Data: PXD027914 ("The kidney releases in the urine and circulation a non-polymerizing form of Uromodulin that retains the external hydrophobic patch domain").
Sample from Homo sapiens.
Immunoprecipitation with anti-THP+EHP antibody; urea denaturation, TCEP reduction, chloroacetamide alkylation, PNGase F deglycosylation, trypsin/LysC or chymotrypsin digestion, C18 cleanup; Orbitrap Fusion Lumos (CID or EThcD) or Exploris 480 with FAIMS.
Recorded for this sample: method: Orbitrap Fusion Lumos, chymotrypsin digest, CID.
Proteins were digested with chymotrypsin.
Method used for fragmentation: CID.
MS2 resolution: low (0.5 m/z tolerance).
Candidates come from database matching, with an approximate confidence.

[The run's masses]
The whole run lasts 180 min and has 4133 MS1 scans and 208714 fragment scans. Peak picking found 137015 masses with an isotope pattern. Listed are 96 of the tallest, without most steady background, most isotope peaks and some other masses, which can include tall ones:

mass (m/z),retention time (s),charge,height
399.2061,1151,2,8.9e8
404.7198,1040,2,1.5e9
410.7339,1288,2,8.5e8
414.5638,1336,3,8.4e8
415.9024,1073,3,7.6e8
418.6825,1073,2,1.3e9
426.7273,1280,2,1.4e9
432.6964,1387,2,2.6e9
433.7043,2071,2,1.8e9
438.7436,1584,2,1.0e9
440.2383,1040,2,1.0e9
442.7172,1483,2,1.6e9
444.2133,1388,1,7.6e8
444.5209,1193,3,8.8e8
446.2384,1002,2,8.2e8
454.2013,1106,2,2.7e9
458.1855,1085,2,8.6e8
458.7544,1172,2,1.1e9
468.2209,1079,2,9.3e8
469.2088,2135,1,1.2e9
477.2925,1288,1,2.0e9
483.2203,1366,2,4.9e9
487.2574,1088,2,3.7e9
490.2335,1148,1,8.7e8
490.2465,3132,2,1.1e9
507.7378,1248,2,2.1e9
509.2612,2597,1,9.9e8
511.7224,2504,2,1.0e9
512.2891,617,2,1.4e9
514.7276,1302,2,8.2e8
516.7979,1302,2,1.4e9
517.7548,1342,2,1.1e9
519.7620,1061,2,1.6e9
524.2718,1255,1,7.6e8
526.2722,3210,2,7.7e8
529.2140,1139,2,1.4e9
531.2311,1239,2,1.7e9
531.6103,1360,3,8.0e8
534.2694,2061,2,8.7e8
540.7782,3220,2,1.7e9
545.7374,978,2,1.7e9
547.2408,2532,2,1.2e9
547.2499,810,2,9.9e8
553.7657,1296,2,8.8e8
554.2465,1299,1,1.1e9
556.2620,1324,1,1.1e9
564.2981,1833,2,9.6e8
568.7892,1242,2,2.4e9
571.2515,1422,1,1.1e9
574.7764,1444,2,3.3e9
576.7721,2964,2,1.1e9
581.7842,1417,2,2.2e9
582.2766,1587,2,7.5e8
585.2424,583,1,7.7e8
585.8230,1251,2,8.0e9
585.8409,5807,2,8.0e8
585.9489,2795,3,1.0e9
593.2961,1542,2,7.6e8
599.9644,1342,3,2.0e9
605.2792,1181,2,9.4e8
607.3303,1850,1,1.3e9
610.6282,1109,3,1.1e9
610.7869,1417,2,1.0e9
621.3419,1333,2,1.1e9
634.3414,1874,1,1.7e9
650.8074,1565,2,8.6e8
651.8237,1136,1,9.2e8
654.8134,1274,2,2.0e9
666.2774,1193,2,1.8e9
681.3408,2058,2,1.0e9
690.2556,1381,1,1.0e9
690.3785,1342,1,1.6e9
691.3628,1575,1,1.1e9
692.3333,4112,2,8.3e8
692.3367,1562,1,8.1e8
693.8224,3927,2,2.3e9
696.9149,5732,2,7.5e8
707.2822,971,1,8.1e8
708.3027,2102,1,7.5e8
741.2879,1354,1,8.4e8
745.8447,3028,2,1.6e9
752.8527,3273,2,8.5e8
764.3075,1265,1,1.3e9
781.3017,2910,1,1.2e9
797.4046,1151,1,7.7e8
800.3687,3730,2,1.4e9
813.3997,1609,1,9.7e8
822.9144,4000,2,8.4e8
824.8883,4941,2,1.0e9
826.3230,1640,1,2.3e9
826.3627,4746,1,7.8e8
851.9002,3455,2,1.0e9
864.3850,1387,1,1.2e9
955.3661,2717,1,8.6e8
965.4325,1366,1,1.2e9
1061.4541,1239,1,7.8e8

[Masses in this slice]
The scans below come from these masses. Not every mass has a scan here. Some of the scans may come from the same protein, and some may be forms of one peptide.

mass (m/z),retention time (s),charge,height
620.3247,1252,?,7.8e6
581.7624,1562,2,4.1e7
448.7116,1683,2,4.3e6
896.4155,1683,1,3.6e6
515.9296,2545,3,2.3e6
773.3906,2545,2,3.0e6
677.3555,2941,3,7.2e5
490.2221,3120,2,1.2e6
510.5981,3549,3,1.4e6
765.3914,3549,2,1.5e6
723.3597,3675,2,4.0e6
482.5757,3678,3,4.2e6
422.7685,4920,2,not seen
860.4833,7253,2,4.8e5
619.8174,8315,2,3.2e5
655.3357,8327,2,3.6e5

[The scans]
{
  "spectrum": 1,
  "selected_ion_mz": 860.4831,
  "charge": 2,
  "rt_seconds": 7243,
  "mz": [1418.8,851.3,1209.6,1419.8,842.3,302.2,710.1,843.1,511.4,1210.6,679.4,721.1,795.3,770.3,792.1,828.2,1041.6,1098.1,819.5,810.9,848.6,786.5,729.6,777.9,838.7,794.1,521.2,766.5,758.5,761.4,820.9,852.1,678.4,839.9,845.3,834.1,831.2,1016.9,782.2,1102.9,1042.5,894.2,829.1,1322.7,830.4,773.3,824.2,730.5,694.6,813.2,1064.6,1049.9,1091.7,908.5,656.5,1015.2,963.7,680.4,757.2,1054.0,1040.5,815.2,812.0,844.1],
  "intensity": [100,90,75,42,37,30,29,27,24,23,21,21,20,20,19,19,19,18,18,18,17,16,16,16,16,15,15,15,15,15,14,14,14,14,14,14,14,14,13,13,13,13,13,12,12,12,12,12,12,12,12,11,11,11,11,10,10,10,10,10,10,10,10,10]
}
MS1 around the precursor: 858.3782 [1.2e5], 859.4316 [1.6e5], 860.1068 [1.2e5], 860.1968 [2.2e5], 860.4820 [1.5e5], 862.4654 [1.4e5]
Fragment assignments:
ion	m/z
y(2) +PW	302.2
y(6)	656.5
y(9) +FHT	1041.6
y(9)++	521.2
y(11) +PA	1209.6
y(12) +L	1322.7
b(5)	511.4
b(7) +PA	679.4
b(9) +FH	963.7
b(10) +T	1064.6
b(14)	1418.8
precursor-H2O++	851.3
b(7) 13C	680.4
y(9) 13C	1042.5
y(11) 13C	1210.6
b(14) 13C	1419.8
Putative IDs: {"GVKLLPAFHTPSGIPW": 0.99}
Protein: Mannosyl-oligosaccharide 1,2-alpha-mannosidase IA (MAN1A1, P33908)

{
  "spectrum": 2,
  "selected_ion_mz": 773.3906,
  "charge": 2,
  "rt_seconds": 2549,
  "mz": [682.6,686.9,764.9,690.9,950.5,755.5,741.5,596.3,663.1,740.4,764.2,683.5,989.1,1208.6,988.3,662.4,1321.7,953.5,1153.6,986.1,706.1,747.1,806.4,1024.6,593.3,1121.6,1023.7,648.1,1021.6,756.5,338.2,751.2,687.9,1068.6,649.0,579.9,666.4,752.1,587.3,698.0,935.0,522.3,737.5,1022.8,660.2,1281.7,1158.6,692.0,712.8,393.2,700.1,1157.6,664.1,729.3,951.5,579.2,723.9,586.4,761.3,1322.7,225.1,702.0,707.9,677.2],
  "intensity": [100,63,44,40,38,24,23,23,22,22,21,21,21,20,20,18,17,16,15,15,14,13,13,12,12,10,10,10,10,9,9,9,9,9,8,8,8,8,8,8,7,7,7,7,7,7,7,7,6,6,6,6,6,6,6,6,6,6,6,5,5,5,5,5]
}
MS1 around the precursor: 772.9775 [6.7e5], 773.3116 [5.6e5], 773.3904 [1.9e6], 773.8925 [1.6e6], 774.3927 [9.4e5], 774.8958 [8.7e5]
Fragment assignments:
ion	m/z
y(3) +KVM(ox)	393.2
y(4) +E	522.3
y(5) +A	593.3
y(6) +F	740.4
y(8) +PI	950.5
y(10) +GN	1121.6
y(11) +S	1208.6
y(12) +L	1321.7
b(2) +SH	225.1
b(3) +L	338.2
b(6) +SGN	596.3
b(8) +PI	806.4
b(9) +F	953.5
b(10) +A	1024.6
b(11) +E	1153.6
b(12) +K	1281.7
b(13)++ +V	690.9
b(6)-NH3	579.2
precursor-H2O++	764.2
y(8) 13C	951.5
y(12) 13C	1322.7
Putative IDs: {"SHLSGNPIFAEKVM(ox)": 0.99}
Protein: Mannosyl-oligosaccharide 1,2-alpha-mannosidase IA (MAN1A1, P33908)

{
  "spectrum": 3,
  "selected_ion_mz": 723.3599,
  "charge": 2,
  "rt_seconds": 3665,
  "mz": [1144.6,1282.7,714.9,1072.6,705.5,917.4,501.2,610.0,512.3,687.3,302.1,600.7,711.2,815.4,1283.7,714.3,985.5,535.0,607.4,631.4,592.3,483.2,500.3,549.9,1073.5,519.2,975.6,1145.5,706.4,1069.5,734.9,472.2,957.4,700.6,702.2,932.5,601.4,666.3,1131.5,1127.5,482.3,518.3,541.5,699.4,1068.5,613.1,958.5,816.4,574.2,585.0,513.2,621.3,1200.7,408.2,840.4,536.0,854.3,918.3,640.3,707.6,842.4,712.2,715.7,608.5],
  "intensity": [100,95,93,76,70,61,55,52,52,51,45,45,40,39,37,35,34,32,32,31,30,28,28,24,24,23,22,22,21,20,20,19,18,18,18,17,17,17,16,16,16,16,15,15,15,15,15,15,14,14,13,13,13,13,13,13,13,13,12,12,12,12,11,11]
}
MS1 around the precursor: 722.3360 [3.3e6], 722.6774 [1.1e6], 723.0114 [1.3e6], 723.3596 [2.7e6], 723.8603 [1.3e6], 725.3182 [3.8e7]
Fragment assignments:
ion	m/z
y(2) +PW	302.1
y(6)	815.4
y(6)++	408.2
y(8) +GI	985.5
y(9) +S	1072.6
y(10) +K	1200.7
y(10)++	600.7
y(11)++ +M	666.3
b(5)	518.3
b(6) +I	631.4
b(10)	1144.6
b(11)++ +P	621.3
b(5)-H2O	500.3
b(5)-NH3	501.2
b(10)-NH3	1127.5
precursor-H2O++	714.3
y(6) 13C	816.4
y(9) 13C	1073.5
b(10) 13C	1145.5
Putative IDs: {"NMKSGIGRNWPW": 0.99}
Protein: Mannosyl-oligosaccharide 1,2-alpha-mannosidase IA (MAN1A1, P33908)

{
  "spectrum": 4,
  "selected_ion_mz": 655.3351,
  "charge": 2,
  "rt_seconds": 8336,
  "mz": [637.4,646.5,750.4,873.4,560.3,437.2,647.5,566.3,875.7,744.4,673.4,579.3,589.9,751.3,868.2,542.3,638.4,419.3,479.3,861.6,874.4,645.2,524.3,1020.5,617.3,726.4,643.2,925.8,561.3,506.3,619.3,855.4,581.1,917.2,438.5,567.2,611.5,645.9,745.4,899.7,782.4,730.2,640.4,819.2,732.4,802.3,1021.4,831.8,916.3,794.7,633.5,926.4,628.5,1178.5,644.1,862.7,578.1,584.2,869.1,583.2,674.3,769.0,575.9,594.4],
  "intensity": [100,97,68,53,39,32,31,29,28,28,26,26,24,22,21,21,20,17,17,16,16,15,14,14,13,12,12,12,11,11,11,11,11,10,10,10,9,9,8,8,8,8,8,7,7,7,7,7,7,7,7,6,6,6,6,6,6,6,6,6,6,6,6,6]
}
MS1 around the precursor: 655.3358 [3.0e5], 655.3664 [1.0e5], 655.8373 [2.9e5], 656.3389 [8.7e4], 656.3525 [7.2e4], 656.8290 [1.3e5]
Fragment assignments:
ion	m/z
y(4)	437.2
y(5) +E	566.3
y(6) +A	637.4
y(7) +L	750.4
b(7)	560.3
b(8) +L	673.4
b(9) +A	744.4
b(10) +E	873.4
b(11) +F	1020.5
b(13) +GT	1178.5
y(6)-H2O	619.3
y(7)-H2O	732.4
b(7)-H2O	542.3
b(9)-H2O	726.4
b(10)-H2O	855.4
y(4)-H2O or a(6)	419.3
precursor-H2O++	646.5
b(7) 13C	561.3
y(5) 13C	567.2
y(6) 13C	638.4
b(8) 13C	674.3
b(9) 13C	745.4
y(7) 13C	751.3
b(10) 13C	874.4
b(11) 13C	1021.4
Putative IDs: {"ASGGSSILAEFGTL": 0.90}
Protein: Mannosyl-oligosaccharide 1,2-alpha-mannosidase IA (MAN1A1, P33908)

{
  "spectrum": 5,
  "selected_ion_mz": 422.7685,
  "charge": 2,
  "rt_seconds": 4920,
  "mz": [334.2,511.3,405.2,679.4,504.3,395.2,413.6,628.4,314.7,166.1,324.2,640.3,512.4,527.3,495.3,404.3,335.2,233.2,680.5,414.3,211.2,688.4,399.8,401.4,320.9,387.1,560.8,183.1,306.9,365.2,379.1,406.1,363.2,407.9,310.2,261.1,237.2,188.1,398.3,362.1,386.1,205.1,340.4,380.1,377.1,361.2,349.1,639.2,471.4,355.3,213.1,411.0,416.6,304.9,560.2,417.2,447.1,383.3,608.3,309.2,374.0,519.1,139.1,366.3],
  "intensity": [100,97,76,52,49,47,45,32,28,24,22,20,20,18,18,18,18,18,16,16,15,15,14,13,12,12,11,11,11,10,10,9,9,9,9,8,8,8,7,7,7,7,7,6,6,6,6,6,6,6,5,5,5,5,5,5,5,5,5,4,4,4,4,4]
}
Relative to scan 1, the neutral mass is about 875.43 Da lighter. The peaks in common include that scan's b(5) and b(7). Shifted by that mass: scan 1's y(9) to 166.1 (y(1) here), y(11) to 334.2 (y(3) here).
Fragment assignments:
ion	m/z
y(1) +F	166.1
y(2) +A	237.2
y(3) +P	334.2
y(6) +KLL	688.4
b(4)	398.3
b(5) +L	511.3
b(6) +P	608.3
b(7) +A	679.4
b(2)-H2O	139.1
precursor-H2O++	413.6
b(5) 13C	512.4
b(7) 13C	680.5
Putative IDs: {"GVKLLPAF": 0.99}
Protein: Mannosyl-oligosaccharide 1,2-alpha-mannosidase IA (MAN1A1, P33908)

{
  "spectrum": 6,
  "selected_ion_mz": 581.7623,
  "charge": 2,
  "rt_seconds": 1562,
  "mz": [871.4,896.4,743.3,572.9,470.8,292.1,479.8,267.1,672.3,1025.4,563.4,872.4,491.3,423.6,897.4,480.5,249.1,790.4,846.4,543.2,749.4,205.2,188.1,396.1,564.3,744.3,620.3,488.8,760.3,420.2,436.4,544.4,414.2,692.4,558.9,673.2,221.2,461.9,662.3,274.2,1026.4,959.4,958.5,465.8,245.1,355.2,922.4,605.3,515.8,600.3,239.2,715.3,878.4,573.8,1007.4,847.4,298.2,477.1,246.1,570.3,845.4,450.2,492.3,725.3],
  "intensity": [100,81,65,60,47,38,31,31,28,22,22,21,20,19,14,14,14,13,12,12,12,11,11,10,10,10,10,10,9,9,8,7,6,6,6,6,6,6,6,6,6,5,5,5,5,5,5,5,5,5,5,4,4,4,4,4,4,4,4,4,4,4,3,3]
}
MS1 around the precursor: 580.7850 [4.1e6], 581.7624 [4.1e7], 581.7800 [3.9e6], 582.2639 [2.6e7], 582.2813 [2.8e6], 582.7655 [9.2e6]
Fragment assignments:
ion	m/z
y(1) +W	205.2
y(2) +S	292.1
y(3) +K	420.2
y(4) +A	491.3
y(5) +E	620.3
y(6) +E	749.4
y(7) +F	896.4
y(8) +E	1025.4
b(2) +HE	267.1
b(3) +F	414.2
b(4) +E	543.2
b(5) +E	672.3
b(6) +A	743.3
b(7) +K	871.4
b(7)++	436.4
b(8) +S	958.5
b(8)++	479.8
y(1)-NH3	188.1
y(2)-H2O	274.2
y(7)-H2O	878.4
y(8)-H2O	1007.4
b(2)-H2O	249.1
b(3)-H2O	396.1
b(6)-H2O	725.3
a(2)	239.2
a(6)	715.3
precursor-H2O++	572.9
y(4) 13C	492.3
b(5) 13C	673.2
b(6) 13C	744.3
b(7) 13C	872.4
y(7) 13C	897.4
y(8) 13C	1026.4
Putative IDs: {"HEFEEAKSW": 0.99}
Protein: Mannosyl-oligosaccharide 1,2-alpha-mannosidase IA (MAN1A1, P33908)

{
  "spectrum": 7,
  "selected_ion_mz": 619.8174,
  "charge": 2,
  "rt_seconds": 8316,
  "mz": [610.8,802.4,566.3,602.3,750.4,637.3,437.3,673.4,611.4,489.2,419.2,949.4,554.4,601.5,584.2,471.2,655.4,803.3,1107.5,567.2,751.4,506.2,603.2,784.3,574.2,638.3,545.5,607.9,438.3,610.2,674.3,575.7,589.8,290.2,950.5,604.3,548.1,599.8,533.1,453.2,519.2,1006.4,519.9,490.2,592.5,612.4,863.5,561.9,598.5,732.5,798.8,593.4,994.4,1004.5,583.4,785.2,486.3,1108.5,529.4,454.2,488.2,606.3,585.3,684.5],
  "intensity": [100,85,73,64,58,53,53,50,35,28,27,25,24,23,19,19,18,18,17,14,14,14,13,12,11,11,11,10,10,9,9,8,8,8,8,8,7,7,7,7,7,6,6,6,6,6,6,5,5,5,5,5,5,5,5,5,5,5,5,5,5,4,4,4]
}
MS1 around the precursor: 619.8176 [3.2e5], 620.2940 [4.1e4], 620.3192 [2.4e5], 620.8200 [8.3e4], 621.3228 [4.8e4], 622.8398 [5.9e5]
Relative to scan 4, the neutral mass is about 71.04 Da lighter. Recurring here: that scan's y(4), y(5), y(6) and y(7). Moved by the same mass: scan 4's b(7) to 489.2 (b(6) here), b(8) to 602.3 (b(7) here), b(9) to 673.4 (b(8) here), b(10) to 802.4 (b(9) here), b(11) to 949.4 (b(10) here).
Fragment assignments:
ion	m/z
y(3) +GTL	290.2
y(4) +F	437.3
y(5) +E	566.3
y(6) +A	637.3
y(7) +L	750.4
y(8) +I	863.5
b(6)	489.2
b(7) +L	602.3
b(8) +A	673.4
b(9) +E	802.4
b(10) +F	949.4
b(11) +G	1006.4
b(12) +T	1107.5
y(4)-H2O	419.2
y(7)-H2O	732.5
b(6)-H2O	471.2
b(7)-H2O	584.2
b(8)-H2O	655.4
b(9)-H2O	784.3
precursor-H2O++	610.8
y(4) 13C	438.3
b(6) 13C	490.2
y(5) 13C	567.2
b(7)-H2O 13C	585.3
b(7) 13C	603.2
y(6) 13C	638.3
b(8) 13C	674.3
y(7) 13C	751.4
b(9)-H2O 13C	785.2
b(9) 13C	803.3
b(12) 13C	1108.5
Putative IDs: {"SGGSSILAEFGTL": 0.99}
Protein: Mannosyl-oligosaccharide 1,2-alpha-mannosidase IA (MAN1A1, P33908)

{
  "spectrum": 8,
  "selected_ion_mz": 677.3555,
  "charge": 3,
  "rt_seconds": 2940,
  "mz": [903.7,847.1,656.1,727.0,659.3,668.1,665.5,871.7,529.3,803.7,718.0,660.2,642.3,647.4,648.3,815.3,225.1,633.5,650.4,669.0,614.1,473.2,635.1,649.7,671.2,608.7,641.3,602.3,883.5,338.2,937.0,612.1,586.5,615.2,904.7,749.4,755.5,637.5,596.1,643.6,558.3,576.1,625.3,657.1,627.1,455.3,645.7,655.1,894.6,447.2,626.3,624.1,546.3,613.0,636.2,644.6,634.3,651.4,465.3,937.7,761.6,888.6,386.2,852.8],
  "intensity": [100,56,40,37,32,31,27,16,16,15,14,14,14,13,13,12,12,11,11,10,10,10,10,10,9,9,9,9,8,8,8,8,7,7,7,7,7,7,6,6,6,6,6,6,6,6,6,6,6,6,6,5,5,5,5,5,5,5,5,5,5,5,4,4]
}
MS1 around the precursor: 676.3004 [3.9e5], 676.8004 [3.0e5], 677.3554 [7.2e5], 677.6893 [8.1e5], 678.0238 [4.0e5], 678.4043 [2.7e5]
Compared with scan 2, this peptide measures about 484.28 Da heavier. Recurring here: that scan's b(2), b(3) and b(6).
Fragment assignments:
ion	m/z
y(5)	650.4
y(6) +V	749.4
y(12)++	718.0
y(14)++ +GN	803.7
y(15)++ +S	847.1
y(16)++ +L	903.7
b(2) +SH	225.1
b(3) +L	338.2
b(6) +SGN	596.1
b(12)++	641.3
y(5) 13C	651.4
Putative IDs: {"SHLSGNPIFAEKVM(ox)NIRT": 0.90}
Protein: Mannosyl-oligosaccharide 1,2-alpha-mannosidase IA (MAN1A1, P33908)

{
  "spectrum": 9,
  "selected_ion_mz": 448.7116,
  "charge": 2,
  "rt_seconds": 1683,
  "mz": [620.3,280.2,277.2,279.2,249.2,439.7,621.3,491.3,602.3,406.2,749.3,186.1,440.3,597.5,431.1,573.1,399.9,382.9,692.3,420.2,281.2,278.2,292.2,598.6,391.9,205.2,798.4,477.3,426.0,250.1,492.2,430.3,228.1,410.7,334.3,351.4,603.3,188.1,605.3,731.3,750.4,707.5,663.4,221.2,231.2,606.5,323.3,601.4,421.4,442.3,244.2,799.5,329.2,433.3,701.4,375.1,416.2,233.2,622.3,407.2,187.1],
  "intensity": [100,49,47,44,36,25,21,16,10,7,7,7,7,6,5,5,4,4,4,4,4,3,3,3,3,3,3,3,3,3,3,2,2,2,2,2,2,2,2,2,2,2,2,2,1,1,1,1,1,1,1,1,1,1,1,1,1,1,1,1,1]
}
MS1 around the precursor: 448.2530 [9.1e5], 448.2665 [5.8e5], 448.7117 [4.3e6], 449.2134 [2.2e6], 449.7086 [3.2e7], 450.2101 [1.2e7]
Compared with scan 6, the neutral mass is about 266.10 Da lighter. The peaks in common include that scan's y(1), y(2), y(3), y(4), y(5) and y(6). Shifted by that mass: that scan's b(4) to 277.2 (b(2) here), b(5) to 406.2 (b(3) here), b(6) to 477.3 (b(4) here), b(8) to 692.3 (b(6) here).
Fragment assignments:
ion	m/z
y(1) +W	205.2
y(2) +S	292.2
y(3) +K	420.2
y(4) +A	491.3
y(5) +E	620.3
y(6) +E	749.3
b(2) +FE	277.2
b(3) +E	406.2
b(4) +A	477.3
b(6) +KS	692.3
y(5)-H2O	602.3
a(2)	249.2
precursor-H2O++	439.7
b(3) 13C	407.2
y(3) 13C	421.4
y(4) 13C	492.2
y(5) 13C	621.3
y(6) 13C	750.4
Putative IDs: {"FEEAKSW": 0.99}
Protein: Mannosyl-oligosaccharide 1,2-alpha-mannosidase IA (MAN1A1, P33908)

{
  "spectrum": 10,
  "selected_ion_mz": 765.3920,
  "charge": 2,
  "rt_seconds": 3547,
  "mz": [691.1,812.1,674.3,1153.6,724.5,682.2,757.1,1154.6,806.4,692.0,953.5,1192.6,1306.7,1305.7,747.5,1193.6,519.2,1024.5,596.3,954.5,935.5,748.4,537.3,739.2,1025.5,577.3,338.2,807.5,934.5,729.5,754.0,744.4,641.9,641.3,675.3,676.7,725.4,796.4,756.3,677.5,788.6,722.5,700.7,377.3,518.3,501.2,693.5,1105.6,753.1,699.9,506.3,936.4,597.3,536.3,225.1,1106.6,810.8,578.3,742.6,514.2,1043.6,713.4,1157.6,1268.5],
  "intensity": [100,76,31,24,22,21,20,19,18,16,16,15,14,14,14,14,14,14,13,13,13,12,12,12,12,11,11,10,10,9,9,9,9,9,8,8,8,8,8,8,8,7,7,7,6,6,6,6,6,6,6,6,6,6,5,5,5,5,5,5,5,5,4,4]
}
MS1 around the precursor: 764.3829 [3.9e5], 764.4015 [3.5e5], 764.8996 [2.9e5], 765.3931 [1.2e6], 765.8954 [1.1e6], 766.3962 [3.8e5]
Against scan 2, this peptide measures about 16.00 Da lighter. Recurring here: that scan's b(2), b(3), b(6), b(8), b(9), b(10), b(11) and b(13)++. Shifted by that mass: that scan's y(3) to 377.3, y(4) to 506.3, y(5) to 577.3, y(6) to 724.5, y(8) to 934.5.
Fragment assignments:
ion	m/z
y(3) +KVM	377.3
y(4) +E	506.3
y(5) +A	577.3
y(6) +F	724.5
y(8) +PI	934.5
y(10) +GN	1105.6
y(11) +S	1192.6
y(12) +L	1305.7
b(2) +SH	225.1
b(3) +L	338.2
b(6) +SGN	596.3
b(7) +P	693.5
b(8) +I	806.4
b(9) +F	953.5
b(10) +A	1024.5
b(11) +E	1153.6
b(13)++ +KV	691.1
b(9)-H2O	935.5
precursor-H2O++	756.3
b(6) 13C	597.3
y(6) 13C	725.4
b(8) 13C	807.5
y(10) 13C	1106.6
b(11) 13C	1154.6
y(11) 13C	1193.6
y(12) 13C	1306.7
Putative IDs: {"SHLSGNPIFAEKVM": 0.99}
Protein: Mannosyl-oligosaccharide 1,2-alpha-mannosidase IA (MAN1A1, P33908)

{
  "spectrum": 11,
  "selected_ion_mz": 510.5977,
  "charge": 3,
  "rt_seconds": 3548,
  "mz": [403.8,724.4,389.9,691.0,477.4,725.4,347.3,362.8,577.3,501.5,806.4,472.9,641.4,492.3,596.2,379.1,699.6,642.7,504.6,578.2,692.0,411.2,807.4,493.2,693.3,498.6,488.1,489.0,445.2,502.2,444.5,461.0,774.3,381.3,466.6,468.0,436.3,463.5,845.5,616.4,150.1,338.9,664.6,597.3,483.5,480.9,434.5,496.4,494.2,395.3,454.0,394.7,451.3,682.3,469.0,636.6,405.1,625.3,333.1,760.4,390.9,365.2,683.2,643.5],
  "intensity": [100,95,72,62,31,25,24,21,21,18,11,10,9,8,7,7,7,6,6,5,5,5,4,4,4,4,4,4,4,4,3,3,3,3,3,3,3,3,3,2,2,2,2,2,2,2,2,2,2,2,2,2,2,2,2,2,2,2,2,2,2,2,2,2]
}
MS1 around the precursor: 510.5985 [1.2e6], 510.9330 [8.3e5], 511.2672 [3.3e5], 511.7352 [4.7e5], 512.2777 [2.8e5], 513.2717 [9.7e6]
The same neutral mass as scan 10, in a different charge state and at about the same time. The peaks in common include that scan's b(6), b(7), b(8), b(13)++, y(5) and y(6).
Fragment assignments:
ion	m/z
y(1) +M	150.1
y(5)	577.3
y(6) +F	724.4
y(6)++	362.8
b(6)	596.2
b(7) +P	693.3
b(7)++	347.3
b(8) +I	806.4
b(8)++	403.8
b(9)++ +F	477.4
b(12)++ +AEK	641.4
b(13)++ +V	691.0
b(6) 13C	597.3
y(6) 13C	725.4
b(8) 13C	807.4
Putative IDs: {"SHLSGNPIFAEKVM": 0.99}
Protein: Mannosyl-oligosaccharide 1,2-alpha-mannosidase IA (MAN1A1, P33908)

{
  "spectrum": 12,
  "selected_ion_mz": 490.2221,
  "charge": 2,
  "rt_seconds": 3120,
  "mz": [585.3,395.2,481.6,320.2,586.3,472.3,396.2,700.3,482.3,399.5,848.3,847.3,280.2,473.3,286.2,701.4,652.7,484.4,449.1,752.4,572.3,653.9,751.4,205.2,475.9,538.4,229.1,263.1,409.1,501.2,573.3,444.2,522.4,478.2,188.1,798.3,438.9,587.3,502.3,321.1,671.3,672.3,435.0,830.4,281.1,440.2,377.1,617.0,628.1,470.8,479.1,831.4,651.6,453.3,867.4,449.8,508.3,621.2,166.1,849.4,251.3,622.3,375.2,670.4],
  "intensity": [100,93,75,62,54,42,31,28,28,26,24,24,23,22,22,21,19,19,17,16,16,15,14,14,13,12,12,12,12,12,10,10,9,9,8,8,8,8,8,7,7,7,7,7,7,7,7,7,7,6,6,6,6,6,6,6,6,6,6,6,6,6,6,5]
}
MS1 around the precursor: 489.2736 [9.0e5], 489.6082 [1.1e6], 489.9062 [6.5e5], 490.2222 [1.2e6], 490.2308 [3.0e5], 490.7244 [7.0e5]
Fragment assignments:
ion	m/z
y(2) +FN	280.2
y(3) +D	395.2
y(4) +L	508.3
y(6) +EN	751.4
b(2) +VE	229.1
b(4) +EN	472.3
b(5) +L	585.3
b(6) +D	700.3
b(7) +F	847.3
y(2)-NH3	263.1
y(3)-H2O	377.1
b(7)-NH3	830.4
a(4)	444.2
precursor-H2O++	481.6
y(3) 13C	396.2
Putative IDs: {"VEENLDFN": 0.99}
Protein: Mannosyl-oligosaccharide 1,2-alpha-mannosidase IA (MAN1A1, P33908)

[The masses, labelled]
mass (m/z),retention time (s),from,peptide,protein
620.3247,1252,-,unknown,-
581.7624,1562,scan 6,HEFEEAKSW,MAN1A1
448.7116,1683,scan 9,FEEAKSW,MAN1A1
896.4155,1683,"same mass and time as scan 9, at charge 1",FEEAKSW,MAN1A1
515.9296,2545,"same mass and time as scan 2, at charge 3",SHLSGNPIFAEKVM(ox),MAN1A1
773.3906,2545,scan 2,SHLSGNPIFAEKVM(ox),MAN1A1
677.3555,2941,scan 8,SHLSGNPIFAEKVM(ox)NIRT,MAN1A1
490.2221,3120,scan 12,VEENLDFN,MAN1A1
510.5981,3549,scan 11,SHLSGNPIFAEKVM,MAN1A1
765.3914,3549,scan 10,SHLSGNPIFAEKVM,MAN1A1
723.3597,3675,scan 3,NMKSGIGRNWPW,MAN1A1
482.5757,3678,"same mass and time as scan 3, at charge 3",NMKSGIGRNWPW,MAN1A1
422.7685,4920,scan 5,GVKLLPAF,MAN1A1
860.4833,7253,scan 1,GVKLLPAFHTPSGIPW,MAN1A1
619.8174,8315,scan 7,SGGSSILAEFGTL,MAN1A1
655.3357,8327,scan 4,ASGGSSILAEFGTL,MAN1A1

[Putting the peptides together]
- Scans 1, 2, 3, 4, 5, 6, 7, 8, 9, 10, 11 and 12: 10 peptides of Mannosyl-oligosaccharide 1,2-alpha-mannosidase IA (MAN1A1, P33908). These scans cover residues 255-271, 309-324, 328-353 and 361-378 of its 653 residues.